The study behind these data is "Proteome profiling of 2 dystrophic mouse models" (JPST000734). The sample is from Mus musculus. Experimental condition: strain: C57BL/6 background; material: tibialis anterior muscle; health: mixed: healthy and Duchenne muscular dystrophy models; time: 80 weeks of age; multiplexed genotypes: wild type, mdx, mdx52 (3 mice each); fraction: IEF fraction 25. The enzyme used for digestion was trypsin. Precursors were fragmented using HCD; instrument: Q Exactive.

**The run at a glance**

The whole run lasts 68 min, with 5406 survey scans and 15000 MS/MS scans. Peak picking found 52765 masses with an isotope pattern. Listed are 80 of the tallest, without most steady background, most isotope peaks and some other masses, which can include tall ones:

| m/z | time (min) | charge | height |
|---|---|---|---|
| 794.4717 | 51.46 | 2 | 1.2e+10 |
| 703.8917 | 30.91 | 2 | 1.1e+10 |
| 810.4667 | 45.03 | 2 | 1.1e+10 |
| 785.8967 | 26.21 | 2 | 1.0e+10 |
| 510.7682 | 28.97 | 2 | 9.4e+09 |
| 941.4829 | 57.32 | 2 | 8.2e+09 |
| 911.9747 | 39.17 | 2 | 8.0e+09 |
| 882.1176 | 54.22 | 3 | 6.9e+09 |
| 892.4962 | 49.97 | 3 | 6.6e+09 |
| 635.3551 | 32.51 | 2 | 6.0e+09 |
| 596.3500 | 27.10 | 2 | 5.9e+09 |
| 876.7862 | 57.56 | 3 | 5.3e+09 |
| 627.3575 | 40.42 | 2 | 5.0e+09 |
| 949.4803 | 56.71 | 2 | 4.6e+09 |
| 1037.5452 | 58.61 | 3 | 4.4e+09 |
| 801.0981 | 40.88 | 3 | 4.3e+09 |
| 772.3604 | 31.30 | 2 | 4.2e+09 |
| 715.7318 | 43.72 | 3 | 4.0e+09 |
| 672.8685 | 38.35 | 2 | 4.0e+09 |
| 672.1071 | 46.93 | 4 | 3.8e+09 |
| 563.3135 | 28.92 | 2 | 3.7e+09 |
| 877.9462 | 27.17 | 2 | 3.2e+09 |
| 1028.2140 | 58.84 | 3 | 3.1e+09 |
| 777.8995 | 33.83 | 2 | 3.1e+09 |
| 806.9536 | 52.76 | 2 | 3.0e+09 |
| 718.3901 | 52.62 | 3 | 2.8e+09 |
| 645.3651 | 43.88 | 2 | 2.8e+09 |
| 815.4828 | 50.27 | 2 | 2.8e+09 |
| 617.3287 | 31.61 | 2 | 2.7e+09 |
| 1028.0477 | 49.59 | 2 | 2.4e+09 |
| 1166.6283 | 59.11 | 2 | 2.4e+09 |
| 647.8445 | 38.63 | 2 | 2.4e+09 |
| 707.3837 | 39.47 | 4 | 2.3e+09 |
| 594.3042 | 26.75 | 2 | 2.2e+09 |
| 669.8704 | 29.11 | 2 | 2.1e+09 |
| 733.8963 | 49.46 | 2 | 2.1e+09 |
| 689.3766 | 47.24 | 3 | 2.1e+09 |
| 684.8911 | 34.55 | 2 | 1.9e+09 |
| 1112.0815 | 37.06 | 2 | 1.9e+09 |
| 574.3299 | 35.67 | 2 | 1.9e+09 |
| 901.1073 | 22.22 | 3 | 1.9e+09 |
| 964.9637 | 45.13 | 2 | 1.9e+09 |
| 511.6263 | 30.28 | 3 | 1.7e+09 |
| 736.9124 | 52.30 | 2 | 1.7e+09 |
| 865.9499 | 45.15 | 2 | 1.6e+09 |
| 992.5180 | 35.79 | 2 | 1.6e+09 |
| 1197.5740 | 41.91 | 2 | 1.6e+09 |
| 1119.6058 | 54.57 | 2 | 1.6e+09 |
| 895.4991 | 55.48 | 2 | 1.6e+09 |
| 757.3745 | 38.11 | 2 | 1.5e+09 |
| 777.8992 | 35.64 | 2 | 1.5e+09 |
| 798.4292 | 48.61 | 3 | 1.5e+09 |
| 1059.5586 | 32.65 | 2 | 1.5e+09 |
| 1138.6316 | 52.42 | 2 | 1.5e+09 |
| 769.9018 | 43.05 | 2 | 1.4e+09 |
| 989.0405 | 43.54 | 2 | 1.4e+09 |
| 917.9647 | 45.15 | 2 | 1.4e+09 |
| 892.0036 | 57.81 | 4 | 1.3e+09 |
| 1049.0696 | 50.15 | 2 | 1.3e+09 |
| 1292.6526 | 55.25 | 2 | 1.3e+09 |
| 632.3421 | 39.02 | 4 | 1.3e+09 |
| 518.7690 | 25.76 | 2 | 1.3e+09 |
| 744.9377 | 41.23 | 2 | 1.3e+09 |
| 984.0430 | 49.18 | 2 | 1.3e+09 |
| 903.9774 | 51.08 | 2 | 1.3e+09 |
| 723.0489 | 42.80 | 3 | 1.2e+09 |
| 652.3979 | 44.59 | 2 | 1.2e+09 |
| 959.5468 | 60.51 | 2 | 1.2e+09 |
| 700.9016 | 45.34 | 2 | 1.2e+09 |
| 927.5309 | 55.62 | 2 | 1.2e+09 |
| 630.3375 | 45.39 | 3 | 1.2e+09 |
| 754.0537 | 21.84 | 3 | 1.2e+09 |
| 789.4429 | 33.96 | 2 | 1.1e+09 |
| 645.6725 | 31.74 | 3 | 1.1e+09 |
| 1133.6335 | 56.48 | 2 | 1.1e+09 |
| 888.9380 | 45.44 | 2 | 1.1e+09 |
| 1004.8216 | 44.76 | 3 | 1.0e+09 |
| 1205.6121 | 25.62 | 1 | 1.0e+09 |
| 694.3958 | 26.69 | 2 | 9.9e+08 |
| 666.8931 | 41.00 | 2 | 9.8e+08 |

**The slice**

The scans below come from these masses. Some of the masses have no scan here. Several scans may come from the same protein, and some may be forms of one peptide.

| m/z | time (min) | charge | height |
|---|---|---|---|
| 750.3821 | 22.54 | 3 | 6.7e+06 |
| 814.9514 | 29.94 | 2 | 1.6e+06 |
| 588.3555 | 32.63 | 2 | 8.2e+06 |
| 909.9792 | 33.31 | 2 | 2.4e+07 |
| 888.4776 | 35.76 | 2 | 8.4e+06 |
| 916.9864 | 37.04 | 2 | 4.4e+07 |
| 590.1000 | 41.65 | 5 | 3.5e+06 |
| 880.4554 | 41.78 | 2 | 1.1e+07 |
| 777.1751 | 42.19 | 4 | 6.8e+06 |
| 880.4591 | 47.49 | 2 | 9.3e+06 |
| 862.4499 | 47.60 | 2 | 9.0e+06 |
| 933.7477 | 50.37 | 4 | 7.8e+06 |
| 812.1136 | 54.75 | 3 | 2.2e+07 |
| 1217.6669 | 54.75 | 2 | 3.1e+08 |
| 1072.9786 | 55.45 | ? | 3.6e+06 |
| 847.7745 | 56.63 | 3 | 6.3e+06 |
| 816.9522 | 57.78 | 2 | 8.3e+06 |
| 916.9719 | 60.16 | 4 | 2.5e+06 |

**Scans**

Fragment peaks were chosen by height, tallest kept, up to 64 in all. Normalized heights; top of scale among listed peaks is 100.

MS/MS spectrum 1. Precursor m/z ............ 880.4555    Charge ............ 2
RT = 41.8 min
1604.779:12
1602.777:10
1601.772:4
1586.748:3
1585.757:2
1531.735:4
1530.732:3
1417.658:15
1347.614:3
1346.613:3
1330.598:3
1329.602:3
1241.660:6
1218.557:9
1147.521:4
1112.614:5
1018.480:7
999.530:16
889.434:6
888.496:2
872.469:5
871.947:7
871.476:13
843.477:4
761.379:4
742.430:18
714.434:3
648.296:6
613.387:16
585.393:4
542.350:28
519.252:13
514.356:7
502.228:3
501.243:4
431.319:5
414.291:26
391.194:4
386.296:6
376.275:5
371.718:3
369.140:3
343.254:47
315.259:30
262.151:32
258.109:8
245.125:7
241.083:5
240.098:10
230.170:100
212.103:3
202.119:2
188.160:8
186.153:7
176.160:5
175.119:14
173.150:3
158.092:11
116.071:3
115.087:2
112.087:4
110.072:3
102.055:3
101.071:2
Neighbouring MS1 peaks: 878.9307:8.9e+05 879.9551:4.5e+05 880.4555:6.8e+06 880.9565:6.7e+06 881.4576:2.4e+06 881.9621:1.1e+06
Interpreted peaks: y1 +R 175.119, y2 +S 262.151, y3 +E 391.194, y4 +Q 519.252, y5 +E 648.296, y6 +L 761.379, y7 +Q 889.434, y8 +E 1018.480, y9 +E 1147.521, y10 +A 1218.557, y11 +Q 1346.613, y12 +A 1417.658, b1 +[+229.1629]-L 343.254, b2 +A 414.291, b3 +Q 542.350, b4 +A 613.387, b5 +E 742.430, b6 +E 871.476, b7 +Q 999.530, b8 +L 1112.614, b9 +E 1241.660, y1-NH3 158.092, y2-NH3 245.125, y4-H2O 501.243, y4-NH3 502.228, y11-NH3 1329.602, a1 315.259, a2 386.296, a3 514.356, a4 585.393, a5 714.434, a6 843.477, precursor-NH3++ 871.947, internal EQ-H2O 240.098, internal EQ 258.109, imm. Q 101.071, imm. E 102.055, imm. R-NH3 112.087, cleaved tag 230.170, y11-NH3 isotope 1330.598, y11 isotope 1347.614
Putative peptide: [+229.1629]-LAQAEEQLEQESR
ID confidence: confident, 99%
Source protein: Myosin-14 (Myh14, Q6URW6)

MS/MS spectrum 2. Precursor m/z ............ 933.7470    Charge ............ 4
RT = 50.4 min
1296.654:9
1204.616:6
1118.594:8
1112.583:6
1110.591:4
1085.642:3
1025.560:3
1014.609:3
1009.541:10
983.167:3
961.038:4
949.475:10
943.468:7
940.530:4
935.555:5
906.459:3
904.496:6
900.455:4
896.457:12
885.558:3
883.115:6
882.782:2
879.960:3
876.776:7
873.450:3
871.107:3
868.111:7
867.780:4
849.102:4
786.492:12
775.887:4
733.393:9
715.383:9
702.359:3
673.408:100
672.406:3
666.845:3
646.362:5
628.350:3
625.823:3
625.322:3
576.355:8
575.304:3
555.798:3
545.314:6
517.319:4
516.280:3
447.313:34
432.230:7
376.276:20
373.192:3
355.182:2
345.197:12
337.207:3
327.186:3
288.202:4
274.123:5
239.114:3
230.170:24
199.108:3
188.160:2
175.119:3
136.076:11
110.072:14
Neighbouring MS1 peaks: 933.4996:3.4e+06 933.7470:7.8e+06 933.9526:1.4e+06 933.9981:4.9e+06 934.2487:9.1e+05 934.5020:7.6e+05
Interpreted peaks: y1 +K[+229.1629] 376.276, y2 +A 447.313, y3 +E 576.355, y4 +P 673.408, y4++ 337.207, y5 +I 786.492, y6 +V 885.558, y7 +E 1014.609, y8 +A 1085.642, b1 +[+229.1629]-D 345.197, b2 +S 432.230, b3 +I 545.314, b4 +T 646.362, b5 +S 733.393, b6 +Y 896.457, b7 +L 1009.541, b8 +T 1110.591, b10 +GE 1296.654, b13++ +PGK[+229.1629] 904.496, b14++ +I 961.038, b15++ +E 1025.560, b17++ +AN[+0.9840] 1118.594, b4-H2O 628.350, b5-H2O 715.383, a3 517.319, internal HT 239.114, imm. H 110.072, imm. Y 136.076, cleaved tag 230.170
Putative peptide: [+229.1629]-DSITSYLTGEPGK[+229.1629]IEAN[+0.9840]GNHTAEVIPEAK[+229.1629] as its M+2 isotope
ID confidence: fairly confident, 85%
Source protein: Ankyrin-3 (Ank3, G5E8K5)

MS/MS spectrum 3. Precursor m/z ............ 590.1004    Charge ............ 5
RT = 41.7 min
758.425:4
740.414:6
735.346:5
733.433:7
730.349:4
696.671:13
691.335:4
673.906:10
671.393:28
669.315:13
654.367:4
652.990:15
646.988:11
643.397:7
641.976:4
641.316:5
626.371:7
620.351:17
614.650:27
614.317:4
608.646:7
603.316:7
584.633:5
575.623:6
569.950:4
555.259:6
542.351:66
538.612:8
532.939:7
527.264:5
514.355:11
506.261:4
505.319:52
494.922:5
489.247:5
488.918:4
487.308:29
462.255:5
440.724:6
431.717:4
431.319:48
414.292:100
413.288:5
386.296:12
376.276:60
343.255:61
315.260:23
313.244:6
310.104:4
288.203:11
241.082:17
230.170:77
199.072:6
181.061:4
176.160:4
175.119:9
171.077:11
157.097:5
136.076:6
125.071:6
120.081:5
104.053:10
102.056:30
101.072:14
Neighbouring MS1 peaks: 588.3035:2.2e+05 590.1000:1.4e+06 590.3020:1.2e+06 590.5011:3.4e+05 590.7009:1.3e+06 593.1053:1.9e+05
Interpreted peaks: none
Putative peptide: unknown

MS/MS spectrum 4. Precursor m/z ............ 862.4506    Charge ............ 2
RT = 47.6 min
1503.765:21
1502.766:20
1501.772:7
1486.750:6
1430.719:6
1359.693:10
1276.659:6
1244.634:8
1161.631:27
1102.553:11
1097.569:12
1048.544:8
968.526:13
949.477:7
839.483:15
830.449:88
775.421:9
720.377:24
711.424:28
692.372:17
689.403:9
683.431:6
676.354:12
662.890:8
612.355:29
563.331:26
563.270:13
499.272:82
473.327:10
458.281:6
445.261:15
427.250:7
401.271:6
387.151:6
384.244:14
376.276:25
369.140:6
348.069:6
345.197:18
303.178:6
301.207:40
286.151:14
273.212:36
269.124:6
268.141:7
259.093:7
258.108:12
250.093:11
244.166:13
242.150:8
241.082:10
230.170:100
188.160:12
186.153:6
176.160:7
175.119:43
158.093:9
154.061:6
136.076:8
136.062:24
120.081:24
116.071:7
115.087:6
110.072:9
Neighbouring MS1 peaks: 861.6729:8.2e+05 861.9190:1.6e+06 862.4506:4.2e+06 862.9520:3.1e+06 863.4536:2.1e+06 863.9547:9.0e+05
Interpreted peaks: y1 +R 175.119, y2 +Q 303.178, y4 +FL 563.331, y5 +E 692.372, y7 +QE 949.477, y8 +V 1048.544, y9 +L 1161.631, y10 +D 1276.659, b1 +[+229.1629]-A 301.207, b3 +M[+15.9949]D 563.270, b4 +L 676.354, b5 +V 775.421, y1-NH3 158.093, y2-NH3 286.151, y11-CH4SO 1359.693, b2-CH4SO 384.244, b3-CH4SO 499.272, b4-CH4SO 612.355, b5-CH4SO 711.424, b6-CH4SO 839.483, b7-CH4SO 968.526, b8-CH4SO 1097.569, b9-CH4SO 1244.634, a1 273.212, precursor-CH4SO++ 830.449, internal QEE-H2O 369.140, internal QEE 387.151, imm. F 120.081, cleaved tag 230.170
Putative peptide: [+229.1629]-AM[+15.9949]DLVQEEFLQR
ID confidence: confident, 99%
Source protein: MYG1 exonuclease (Myg1, Q9JK81)

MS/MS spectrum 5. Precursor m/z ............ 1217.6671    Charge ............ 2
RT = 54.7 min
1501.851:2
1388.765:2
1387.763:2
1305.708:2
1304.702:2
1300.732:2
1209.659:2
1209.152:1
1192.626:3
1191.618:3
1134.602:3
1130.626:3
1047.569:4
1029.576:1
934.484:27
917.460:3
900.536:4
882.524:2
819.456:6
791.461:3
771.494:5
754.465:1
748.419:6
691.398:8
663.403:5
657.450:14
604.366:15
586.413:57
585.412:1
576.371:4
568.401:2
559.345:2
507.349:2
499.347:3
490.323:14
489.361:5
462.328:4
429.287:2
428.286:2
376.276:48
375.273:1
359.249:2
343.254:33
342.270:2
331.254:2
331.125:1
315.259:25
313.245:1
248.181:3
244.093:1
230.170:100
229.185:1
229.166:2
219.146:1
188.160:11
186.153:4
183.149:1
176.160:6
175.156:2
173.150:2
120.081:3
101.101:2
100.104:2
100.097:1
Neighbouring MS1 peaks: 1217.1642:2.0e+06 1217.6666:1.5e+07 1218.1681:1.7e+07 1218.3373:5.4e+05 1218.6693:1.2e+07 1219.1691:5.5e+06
Interpreted peaks: y1 +K[+229.1629] 376.276, y2 +L 489.361, y3 +P 586.413, y4 +A 657.450, y5 +N 771.494, y6 +E 900.536, y7 +E 1029.576, y8 +T 1130.626, y10 +GI 1300.732, y11 +S 1387.763, b1 +[+229.1629]-I 343.254, b2 +F 490.323, b3 +N 604.366, b4 +S 691.398, b5 +G 748.419, b6 +A 819.456, b7 +D 934.484, b8 +L 1047.569, b9 +S 1134.602, b10 +G 1191.618, b11 +I 1304.702, y1-NH3 359.249, y3-H2O 568.401, y5-NH3 754.465, y6-H2O 882.524, b7-NH3 917.460, a1 315.259, a2 462.328, a3 576.371, a4 663.403, a6 791.461, precursor-NH3++ 1209.152, internal EN 244.093, internal SGAD 331.125, imm. F 120.081, cleaved tag 230.170, b10 isotope 1192.626, precursor-NH3++ isotope 1209.659, b11 isotope 1305.708, y11 isotope 1388.765
Putative peptide: [+229.1629]-IFNSGADLSGITEENAPLK[+229.1629]
ID confidence: confident, 99%
Source protein: Alpha-1-antitrypsin 1-5 (Serpina1e, Q00898)

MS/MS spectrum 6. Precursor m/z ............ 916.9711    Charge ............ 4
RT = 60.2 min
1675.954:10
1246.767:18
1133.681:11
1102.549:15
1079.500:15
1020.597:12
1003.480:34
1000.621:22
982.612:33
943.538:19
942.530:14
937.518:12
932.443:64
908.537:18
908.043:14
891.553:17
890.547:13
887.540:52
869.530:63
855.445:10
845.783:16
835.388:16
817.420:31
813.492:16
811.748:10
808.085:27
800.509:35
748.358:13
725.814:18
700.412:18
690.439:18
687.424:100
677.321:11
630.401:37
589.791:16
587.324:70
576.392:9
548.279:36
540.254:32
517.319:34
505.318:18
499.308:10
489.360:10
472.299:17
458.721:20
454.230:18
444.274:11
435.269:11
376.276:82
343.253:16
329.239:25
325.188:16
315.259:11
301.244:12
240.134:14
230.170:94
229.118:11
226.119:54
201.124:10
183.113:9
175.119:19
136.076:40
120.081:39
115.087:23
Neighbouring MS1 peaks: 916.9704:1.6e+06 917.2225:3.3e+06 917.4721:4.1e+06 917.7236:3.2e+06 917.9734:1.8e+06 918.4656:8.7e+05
Interpreted peaks: none
Putative peptide: not identified
Seems to contain ions of: [+229.1629]-LEDILESINSIK[+229.1629], 2+, precursor 916.54. Ions: y1 376.276, b2 472.299, y2 489.360, y3 576.392, b3 587.324, y4 690.439, b4 700.412, b5 813.492, y6 890.547, b6 942.530

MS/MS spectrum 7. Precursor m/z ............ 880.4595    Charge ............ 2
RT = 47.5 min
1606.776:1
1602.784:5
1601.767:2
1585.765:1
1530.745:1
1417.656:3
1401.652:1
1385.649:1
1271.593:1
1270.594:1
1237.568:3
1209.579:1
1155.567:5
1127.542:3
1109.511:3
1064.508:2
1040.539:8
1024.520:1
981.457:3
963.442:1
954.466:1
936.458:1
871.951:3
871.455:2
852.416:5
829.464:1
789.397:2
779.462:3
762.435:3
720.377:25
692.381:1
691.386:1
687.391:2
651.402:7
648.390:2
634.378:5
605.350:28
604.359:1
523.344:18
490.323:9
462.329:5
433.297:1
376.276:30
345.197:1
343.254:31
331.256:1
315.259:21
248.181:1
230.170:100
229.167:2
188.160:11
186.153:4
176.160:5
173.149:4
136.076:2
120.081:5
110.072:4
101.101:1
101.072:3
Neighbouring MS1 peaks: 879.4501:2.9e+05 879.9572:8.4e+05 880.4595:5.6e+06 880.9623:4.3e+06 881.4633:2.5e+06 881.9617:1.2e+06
Interpreted peaks: y1 +K[+229.1629] 376.276, y2 +F 523.344, y3 +Q 651.402, y4 +Q 779.462, y6 +C[+57.0215]T 1040.539, y7 +D 1155.567, y8 +D 1270.594, y9 +F 1417.656, b1 +[+229.1629]-L 343.254, b2 +F 490.323, b3 +D 605.350, b4 +D 720.377, b6 +C[+57.0215]T 981.457, b7 +Q 1109.511, b8 +Q 1237.568, y3-NH3 634.378, y4-NH3 762.435, b6-H2O 963.442, a1 315.259, a2 462.329, a4 692.381, a8 1209.579, precursor-H2O++ 871.455, precursor-NH3++ 871.951, imm. Q 101.072, imm. F 120.081, cleaved tag 230.170, y8 isotope 1271.593
Putative peptide: [+229.1629]-LFDDC[+57.0215]TQQFK[+229.1629]
ID confidence: confident, 99%
Source protein: Serine/threonine-protein phosphatase 2A 56 kDa regulatory subunit gamma isoform (Ppp2r5c, Q60996)

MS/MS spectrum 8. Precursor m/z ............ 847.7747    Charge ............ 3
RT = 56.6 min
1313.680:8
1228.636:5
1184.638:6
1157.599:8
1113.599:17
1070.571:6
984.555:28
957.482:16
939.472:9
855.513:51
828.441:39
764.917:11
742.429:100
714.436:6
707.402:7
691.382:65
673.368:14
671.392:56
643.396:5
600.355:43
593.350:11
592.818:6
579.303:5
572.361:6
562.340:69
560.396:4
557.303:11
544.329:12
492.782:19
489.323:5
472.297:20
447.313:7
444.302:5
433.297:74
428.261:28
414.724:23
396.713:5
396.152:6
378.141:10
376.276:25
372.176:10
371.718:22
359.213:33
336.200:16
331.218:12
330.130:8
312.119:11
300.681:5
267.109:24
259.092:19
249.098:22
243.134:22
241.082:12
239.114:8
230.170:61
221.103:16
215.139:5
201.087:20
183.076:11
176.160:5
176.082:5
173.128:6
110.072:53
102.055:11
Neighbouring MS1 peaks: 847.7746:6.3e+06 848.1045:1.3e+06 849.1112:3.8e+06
Interpreted peaks: y1 +K[+229.1629] 376.276, y2 +G 433.297, y3 +E 562.340, y4 +E 691.382, y5 +H 828.441, y5++ 414.724, y6 +E 957.482, y7 +L 1070.571, y8 +S 1157.599, y8++ 579.303, y9 +A 1228.636, b1 +[+229.1629]-E 359.213, b2 +L 472.297, b3 +Q 600.355, b4 +A 671.392, b5 +A 742.429, b6 +L 855.513, b7 +E 984.555, b8 +E 1113.599, b9 +A 1184.638, b10 +E 1313.680, y3-H2O 544.329, y4-H2O 673.368, y6-H2O 939.472, a1 331.218, a2 444.302, a3 572.361, a4 643.396, a5 714.436, internal EA-H2O 183.076, internal EA 201.087, internal LE-CO 215.139, internal EH-CO 239.114, internal EE-H2O 241.082, internal LE 243.134, internal EH-H2O 249.098, internal EE 259.092, internal EH 267.109, internal EEA-H2O 312.119, internal EEA 330.130, internal LEE 372.176, internal EHE-H2O 378.141, internal EHE 396.152, imm. E 102.055, imm. H 110.072, cleaved tag 230.170
Putative peptide: [+229.1629]-ELQAALEEAEASLEHEEGK[+229.1629]
ID confidence: tentative, 50%
Also possible: [+229.1629]-EIQAALEEAEASLEHEEGK[+229.1629] (tentative, 50%)
Source protein: Myosin-1 (Myh1, Q5SX40) (or a close relative)

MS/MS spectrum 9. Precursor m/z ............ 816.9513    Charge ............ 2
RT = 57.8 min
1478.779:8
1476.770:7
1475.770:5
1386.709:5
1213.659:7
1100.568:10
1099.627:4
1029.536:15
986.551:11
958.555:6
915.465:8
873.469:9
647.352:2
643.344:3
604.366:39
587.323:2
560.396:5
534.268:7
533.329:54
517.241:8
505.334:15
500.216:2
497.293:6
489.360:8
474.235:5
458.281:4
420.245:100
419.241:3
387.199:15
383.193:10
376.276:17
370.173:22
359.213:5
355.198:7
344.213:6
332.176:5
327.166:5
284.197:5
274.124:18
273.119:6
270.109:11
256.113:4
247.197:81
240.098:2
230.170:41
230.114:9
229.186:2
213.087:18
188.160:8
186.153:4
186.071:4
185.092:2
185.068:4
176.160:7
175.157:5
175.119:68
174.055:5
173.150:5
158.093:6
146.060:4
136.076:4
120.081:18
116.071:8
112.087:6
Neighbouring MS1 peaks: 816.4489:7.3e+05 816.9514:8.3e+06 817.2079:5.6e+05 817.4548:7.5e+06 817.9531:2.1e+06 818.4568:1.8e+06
Interpreted peaks: y1 +R 175.119, y3 +PD 387.199, y4 +F 534.268, y5 +I 647.352, y9 1029.536, y10 +A 1100.568, y11 +L 1213.659, b1 +[+229.1629]-W[+3.9949] 420.245, b2 +L 533.329, b3 +A 604.366, b6 +PDG 873.469, b7 +L 986.551, b8 +I 1099.627, y1-NH3 158.093, y2-NH3 273.119, y3-NH3 370.173, y4-NH3 517.241, y8-NH3 915.465, a2 505.334, a7 958.555, internal PD-CO 185.092, internal PD 213.087, internal PDG 270.109, internal GLI 284.197, internal PDGL 383.193, internal PDGLIF 643.344, imm. R-NH3 112.087, imm. F 120.081, cleaved tag 230.170
Putative peptide: [+229.1629]-W[+3.9949]LAPDGLIFPDR
ID confidence: fairly confident, 90%
Source protein: Protein arginine N-methyltransferase 1 (Prmt1, Q9JIF0)

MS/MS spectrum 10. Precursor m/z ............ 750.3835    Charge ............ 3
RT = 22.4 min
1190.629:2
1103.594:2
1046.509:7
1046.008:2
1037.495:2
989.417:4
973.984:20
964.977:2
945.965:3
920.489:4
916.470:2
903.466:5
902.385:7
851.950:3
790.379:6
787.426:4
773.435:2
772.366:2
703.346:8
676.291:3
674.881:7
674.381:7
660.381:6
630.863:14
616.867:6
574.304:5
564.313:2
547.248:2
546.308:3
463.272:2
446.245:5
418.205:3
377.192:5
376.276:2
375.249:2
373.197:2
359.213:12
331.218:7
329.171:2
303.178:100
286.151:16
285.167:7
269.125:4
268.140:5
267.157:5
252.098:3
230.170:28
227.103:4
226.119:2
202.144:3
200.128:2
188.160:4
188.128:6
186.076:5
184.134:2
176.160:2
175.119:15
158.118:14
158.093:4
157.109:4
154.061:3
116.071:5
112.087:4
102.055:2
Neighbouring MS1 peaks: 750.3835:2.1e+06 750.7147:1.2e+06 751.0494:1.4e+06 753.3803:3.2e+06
Interpreted peaks: y1 +R 175.119, y2 +Q 303.178, y3 +D 418.205, y4 +E 547.248, y5 +E 676.291, y7 +PE 902.385, y8 +S 989.417, y14++ 945.965, b1 +[+229.1629]-E 359.213, b2 +S 446.245, b3 +Q 574.304, b4 +E 703.346, b5 +S 790.379, b6 +L 903.466, b7++ +K[+229.1629] 630.863, b8++ +S 674.381, b10++ +PE 787.426, b11++ +E 851.950, b12++ +E 916.470, b13++ +D 973.984, y1-H2O 157.109, y1-NH3 158.093, y2-H2O 285.167, y2-NH3 286.151, b5-H2O 772.366, b13-H2O++ 964.977, a1 331.218, a3 546.308, internal PE 227.103, imm. E 102.055, imm. R-NH3 112.087, cleaved tag 230.170, b8++ isotope 674.881
Putative peptide: [+229.1629]-ESQESLK[+229.1629]SPEEEDQR
ID confidence: confident, 99%
Source protein: Nestin (Nes, Q6P5H2)

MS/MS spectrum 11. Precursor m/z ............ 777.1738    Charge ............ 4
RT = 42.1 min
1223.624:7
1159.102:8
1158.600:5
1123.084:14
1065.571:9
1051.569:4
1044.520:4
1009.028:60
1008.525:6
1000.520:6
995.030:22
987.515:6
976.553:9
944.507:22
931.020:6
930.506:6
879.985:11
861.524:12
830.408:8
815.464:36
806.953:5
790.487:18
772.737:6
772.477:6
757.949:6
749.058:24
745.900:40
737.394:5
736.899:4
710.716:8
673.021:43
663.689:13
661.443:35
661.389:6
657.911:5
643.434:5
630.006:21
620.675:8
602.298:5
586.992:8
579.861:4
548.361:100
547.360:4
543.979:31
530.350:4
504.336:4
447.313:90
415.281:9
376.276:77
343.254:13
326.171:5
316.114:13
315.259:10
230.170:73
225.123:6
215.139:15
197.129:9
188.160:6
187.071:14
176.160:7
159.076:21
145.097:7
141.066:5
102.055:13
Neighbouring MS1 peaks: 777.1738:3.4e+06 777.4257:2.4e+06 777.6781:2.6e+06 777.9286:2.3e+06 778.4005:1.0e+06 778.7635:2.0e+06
Interpreted peaks: y1 +K[+229.1629] 376.276, y2 +A 447.313, y3 +T 548.361, y4 +L 661.443, y5 +E 790.487, y6 +A 861.524, y7 +N[+0.9840] 976.553, y19++++ 602.298, b1 +[+229.1629]-I 343.254, b3++ +K[+229.1629]E 415.281, b6++ +VTE 579.861, b7++ +R 657.911, b9++ +AE 757.949, b10++ +D 815.464, b10+++ 543.979, b11++ +E 879.985, b11+++ 586.992, b12++ +E 944.507, b12+++ 630.006, b13++ +E 1009.028, b13+++ 673.021, b14++ +I 1065.571, b14+++ 710.716, b15++ +N[+0.9840] 1123.084, b15+++ 749.058, b16++ +A 1158.600, b16+++ 772.737, y3-H2O 530.350, y4-H2O 643.434, y5-H2O 772.477, b10-NH3++ 806.953, b13-NH3++ 1000.520, a1 315.259, internal N[+0.9840]A-CO 159.076, internal N[+0.9840]A 187.071, internal LT-H2O 197.129, internal LT 215.139, internal AED 316.114, imm. E 102.055, cleaved tag 230.170, b16++ isotope 1159.102
Putative peptide: [+229.1629]-IK[+229.1629]EVTERAEDEEEIN[+0.9840]AELTAK[+229.1629]
ID confidence: confident, 99%
Source protein: Myosin-1 (Myh1, Q5SX40) (or a close relative)

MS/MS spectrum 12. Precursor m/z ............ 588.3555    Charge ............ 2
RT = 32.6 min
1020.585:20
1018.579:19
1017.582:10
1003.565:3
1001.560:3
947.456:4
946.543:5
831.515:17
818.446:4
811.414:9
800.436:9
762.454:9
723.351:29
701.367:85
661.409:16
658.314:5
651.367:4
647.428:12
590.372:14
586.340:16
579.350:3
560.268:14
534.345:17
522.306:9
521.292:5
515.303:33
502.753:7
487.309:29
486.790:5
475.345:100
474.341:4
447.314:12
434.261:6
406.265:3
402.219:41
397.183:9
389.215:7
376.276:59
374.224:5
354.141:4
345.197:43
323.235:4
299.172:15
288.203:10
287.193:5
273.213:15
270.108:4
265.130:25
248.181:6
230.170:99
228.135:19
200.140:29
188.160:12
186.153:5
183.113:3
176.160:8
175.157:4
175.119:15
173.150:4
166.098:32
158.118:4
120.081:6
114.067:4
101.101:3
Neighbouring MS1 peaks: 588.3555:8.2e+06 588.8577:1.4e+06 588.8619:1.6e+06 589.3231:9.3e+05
Interpreted peaks: y1 +K[+229.1629] 376.276, y2 +V 475.345, y3 +D 590.372, y4 +A 661.409, y6 +GI 831.515, b1 +[+229.1629]-D 345.197, b2 +G 402.219, b3 +I 515.303, b4 +A 586.340, b5 +D 701.367, b6 +V 800.436, a2 374.224, a3 487.309, precursor-H2O++ 579.350, cleaved tag 230.170
Putative peptide: [+229.1629]-DGIADVK[+229.1629]
ID confidence: confident, 99%
Source protein: Protein SGT1 homolog (Sugt1, Q9CX34)

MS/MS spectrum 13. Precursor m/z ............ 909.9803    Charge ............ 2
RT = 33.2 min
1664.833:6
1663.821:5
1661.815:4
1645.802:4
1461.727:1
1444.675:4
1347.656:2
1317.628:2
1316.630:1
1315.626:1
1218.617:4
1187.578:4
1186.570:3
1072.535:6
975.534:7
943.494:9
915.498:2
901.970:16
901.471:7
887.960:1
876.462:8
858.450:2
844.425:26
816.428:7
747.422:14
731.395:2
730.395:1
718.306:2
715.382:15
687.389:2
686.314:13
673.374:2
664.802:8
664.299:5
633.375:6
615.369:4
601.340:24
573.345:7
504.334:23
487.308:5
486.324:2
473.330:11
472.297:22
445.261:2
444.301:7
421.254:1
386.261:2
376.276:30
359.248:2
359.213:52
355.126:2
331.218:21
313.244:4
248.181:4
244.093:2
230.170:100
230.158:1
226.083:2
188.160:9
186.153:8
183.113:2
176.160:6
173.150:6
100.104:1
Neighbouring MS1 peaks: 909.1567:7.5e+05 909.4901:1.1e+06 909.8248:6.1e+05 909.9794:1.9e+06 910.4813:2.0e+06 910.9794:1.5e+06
Interpreted peaks: y1 +K[+229.1629] 376.276, y2 +Q 504.334, y3 +E 633.375, y4 +N 747.422, y5 +E 876.462, y6 +V 975.534, y8 +NE 1218.617, y9 +E 1347.656, b1 +[+229.1629]-E 359.213, b2 +L 472.297, b3 +E 601.340, b4 +N 715.382, b5 +E 844.425, b6 +V 943.494, b7 +E 1072.535, b8 +N 1186.570, b9 +E 1315.626, y1-NH3 359.248, y2-H2O 486.324, y2-NH3 487.308, y3-H2O 615.369, y4-NH3 730.395, y5-H2O 858.450, a1 331.218, a2 444.301, a3 573.345, a4 687.389, a5 816.428, a6 915.498, precursor-NH3++ 901.471, internal EN-H2O 226.083, internal EN 244.093, cleaved tag 230.170, b8 isotope 1187.578, b9 isotope 1316.630, b9 2nd isotope 1317.628
Putative peptide: [+229.1629]-ELENEVENEQK[+229.1629]
ID confidence: confident, 99%
Source protein: Myosin-4 (Myh4, Q5SX39)

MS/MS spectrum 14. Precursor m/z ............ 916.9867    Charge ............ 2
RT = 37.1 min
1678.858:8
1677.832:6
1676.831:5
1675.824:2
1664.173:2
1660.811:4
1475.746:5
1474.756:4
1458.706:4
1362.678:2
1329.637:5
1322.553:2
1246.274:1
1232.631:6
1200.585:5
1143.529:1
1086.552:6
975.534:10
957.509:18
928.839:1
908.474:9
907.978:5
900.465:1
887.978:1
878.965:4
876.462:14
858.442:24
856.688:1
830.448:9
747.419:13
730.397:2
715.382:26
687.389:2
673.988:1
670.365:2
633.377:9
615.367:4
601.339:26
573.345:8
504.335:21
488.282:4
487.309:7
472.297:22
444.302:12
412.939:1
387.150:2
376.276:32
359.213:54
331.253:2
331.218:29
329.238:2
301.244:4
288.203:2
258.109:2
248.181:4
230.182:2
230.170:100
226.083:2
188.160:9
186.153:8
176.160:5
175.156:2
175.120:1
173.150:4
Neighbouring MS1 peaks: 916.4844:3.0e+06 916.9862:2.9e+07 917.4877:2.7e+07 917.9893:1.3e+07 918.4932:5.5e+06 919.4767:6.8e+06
Relative to scan 13, this peptide measures about 14.01 Da heavier. The peaks in common include that scan's b3, b4, y1, y2, y3, y4, y5 and y6. Shifted by that mass: scan 13's b5 to 858.442, b6 to 957.509, b7 to 1086.552, b8 to 1200.585, b9 to 1329.637.
Interpreted peaks: y1 +K[+229.1629] 376.276, y2 +Q 504.335, y3 +E 633.377, y4 +N 747.419, y5 +E 876.462, y6 +V 975.534, y8 +NE[+14.0157] 1232.631, y10 +LE 1474.756, b1 +[+229.1629]-E 359.213, b2 +L 472.297, b3 +E 601.339, b4 +N 715.382, b5 +E[+14.0157] 858.442, b6 +V 957.509, b7 +E 1086.552, b8 +N 1200.585, b9 +E 1329.637, y2-NH3 487.309, y3-H2O 615.367, y4-NH3 730.397, a1 331.218, a2 444.302, a3 573.345, a4 687.389, a5 830.448, precursor-H2O++ 907.978, precursor-NH3++ 908.474, internal NE[+14.0157] 258.109, internal ENE[+14.0157] 387.150, cleaved tag 230.170
Putative peptide: [+229.1629]-ELENE[+14.0157]VENEQK[+229.1629]
ID confidence: fairly confident, 90%
Source protein: Myosin-4 (Myh4, Q5SX39)

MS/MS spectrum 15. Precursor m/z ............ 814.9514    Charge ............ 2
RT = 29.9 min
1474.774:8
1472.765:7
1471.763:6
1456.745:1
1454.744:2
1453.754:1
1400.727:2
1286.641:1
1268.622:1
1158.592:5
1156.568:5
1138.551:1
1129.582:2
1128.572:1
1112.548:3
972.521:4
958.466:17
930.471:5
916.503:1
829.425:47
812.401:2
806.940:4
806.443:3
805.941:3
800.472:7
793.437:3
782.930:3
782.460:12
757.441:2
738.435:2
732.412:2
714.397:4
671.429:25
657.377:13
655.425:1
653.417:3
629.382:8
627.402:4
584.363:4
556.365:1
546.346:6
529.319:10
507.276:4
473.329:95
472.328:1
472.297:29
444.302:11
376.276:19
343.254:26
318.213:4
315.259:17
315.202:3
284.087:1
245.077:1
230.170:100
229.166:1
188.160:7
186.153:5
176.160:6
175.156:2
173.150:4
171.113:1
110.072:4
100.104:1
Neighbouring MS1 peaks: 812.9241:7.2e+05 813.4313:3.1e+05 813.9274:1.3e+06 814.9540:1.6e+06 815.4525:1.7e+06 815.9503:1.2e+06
Interpreted peaks: y1 +K[+229.1629] 376.276, y2 +P 473.329, y4 +PT 671.429, y5 +E 800.472, y7 +GD 972.521, y10 +EGQ 1286.641, b1 +[+229.1629]-L 343.254, b2 +E 472.297, b3 +G 529.319, b4 +Q 657.377, b5 +G 714.397, b6 +D 829.425, b7 +E 958.466, b9 +PT 1156.568, y3-H2O 556.365, y4-H2O 653.417, y5-H2O 782.460, y10-H2O 1268.622, b6-NH3 812.401, b9-H2O 1138.551, a1 315.259, a2 444.302, a4 629.382, a7 930.471, a9 1128.572, precursor-H2O++ 805.941, precursor-NH3++ 806.443, internal DE 245.077, cleaved tag 230.170, precursor-NH3++ isotope 806.940
Putative peptide: [+229.1629]-LEGQGDEPTPK[+229.1629]
ID confidence: confident, 99%
Source protein: Protein SGT1 homolog (Sugt1, Q9CX34)

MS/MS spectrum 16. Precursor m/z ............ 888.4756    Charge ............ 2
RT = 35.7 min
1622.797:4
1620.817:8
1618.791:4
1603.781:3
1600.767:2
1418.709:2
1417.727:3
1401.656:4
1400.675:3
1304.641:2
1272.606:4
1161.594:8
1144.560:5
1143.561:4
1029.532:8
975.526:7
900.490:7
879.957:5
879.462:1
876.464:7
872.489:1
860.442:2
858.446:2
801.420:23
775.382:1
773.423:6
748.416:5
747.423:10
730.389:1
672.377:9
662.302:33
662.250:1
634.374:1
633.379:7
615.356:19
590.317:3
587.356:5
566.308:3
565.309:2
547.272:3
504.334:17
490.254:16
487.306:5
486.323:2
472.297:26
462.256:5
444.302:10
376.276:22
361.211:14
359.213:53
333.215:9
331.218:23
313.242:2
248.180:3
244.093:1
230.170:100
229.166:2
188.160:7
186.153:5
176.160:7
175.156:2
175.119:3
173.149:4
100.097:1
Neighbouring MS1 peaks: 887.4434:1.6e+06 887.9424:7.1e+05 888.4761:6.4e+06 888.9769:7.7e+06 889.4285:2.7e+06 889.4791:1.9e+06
Interpreted peaks: y1 +K[+229.1629] 376.276, y2 +Q 504.334, y3 +E 633.379, y4 +N 747.423, y5 +E 876.464, y6 +V 975.526, y8 +GE 1161.594, y9 +E[+14.0157] 1304.641, y10 +L 1417.727, b1 +[+229.1629]-E 359.213, b2 +L 472.297, b3 +E[+14.0157] 615.356, b4 +G 672.377, b5 +E 801.420, b6 +V 900.490, b7 +E 1029.532, b9 +NE 1272.606, b10 +Q 1400.675, y2-H2O 486.323, y2-NH3 487.306, y4-NH3 730.389, y5-H2O 858.446, y8-NH3 1144.560, a1 331.218, a2 444.302, a3 587.356, a5 773.423, a6 872.489, precursor-H2O++ 879.462, precursor-NH3++ 879.957, internal EN 244.093, cleaved tag 230.170
Putative peptide: [+229.1629]-ELE[+14.0157]GEVENEQK[+229.1629]
ID confidence: fairly confident, 90%
Source protein: Myosin-1 (Myh1, Q5SX40) (or a close relative)

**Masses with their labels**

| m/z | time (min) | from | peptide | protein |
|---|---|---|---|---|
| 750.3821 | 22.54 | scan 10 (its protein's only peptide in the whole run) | [+229.1629]-ESQESLK[+229.1629]SPEEEDQR | Nes (rests on one peptide) |
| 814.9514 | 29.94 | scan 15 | [+229.1629]-LEGQGDEPTPK[+229.1629] | Sugt1 |
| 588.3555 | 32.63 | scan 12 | [+229.1629]-DGIADVK[+229.1629] | Sugt1 |
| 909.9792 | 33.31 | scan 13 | [+229.1629]-ELENEVENEQK[+229.1629] | Myh4 |
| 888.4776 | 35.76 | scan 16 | [+229.1629]-ELE[+14.0157]GEVENEQK[+229.1629] | Myh1 (or a close relative) |
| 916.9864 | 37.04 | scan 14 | [+229.1629]-ELENE[+14.0157]VENEQK[+229.1629] | Myh4 |
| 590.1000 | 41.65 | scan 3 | no label | - |
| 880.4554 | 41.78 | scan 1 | [+229.1629]-LAQAEEQLEQESR | Myh14 |
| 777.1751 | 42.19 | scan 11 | [+229.1629]-IK[+229.1629]EVTERAEDEEEIN[+0.9840]AELTAK[+229.1629] | Myh1 (or a close relative) |
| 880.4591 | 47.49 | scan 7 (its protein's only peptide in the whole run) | [+229.1629]-LFDDC[+57.0215]TQQFK[+229.1629] | Ppp2r5c (rests on one peptide) |
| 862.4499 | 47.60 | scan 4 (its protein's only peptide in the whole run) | [+229.1629]-AM[+15.9949]DLVQEEFLQR | Myg1 (rests on one peptide) |
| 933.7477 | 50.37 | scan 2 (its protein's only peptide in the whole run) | [+229.1629]-DSITSYLTGEPGK[+229.1629]IEAN[+0.9840]GNHTAEVIPEAK[+229.1629] as its M+2 isotope | Ank3 (rests on one peptide) |
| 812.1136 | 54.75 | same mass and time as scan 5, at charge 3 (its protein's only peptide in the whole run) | [+229.1629]-IFNSGADLSGITEENAPLK[+229.1629] | Serpina1e (rests on one peptide) |
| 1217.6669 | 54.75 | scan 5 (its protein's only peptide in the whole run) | [+229.1629]-IFNSGADLSGITEENAPLK[+229.1629] | Serpina1e (rests on one peptide) |
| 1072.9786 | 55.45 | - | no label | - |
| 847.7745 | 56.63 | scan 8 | [+229.1629]-ELQAALEEAEASLEHEEGK[+229.1629] (I or L uncertain) | Myh1 (or a close relative) |
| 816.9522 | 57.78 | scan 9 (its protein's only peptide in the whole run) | [+229.1629]-W[+3.9949]LAPDGLIFPDR | Prmt1 (rests on one peptide) |
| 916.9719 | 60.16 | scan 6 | no label | - |

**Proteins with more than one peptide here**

- Scans 8, 11 and 16: 3 peptides of Myosin-1 (Myh1, Q5SX40). These scans cover residues 926-946, 1546-1564 and 1828-1838 of its 1942 residues. Each could also come from a close relative.
- Scans 12 and 15: 2 peptides of Protein SGT1 homolog (Sugt1, Q9CX34). These scans cover residues 63-69 and 228-238 of its 336 residues.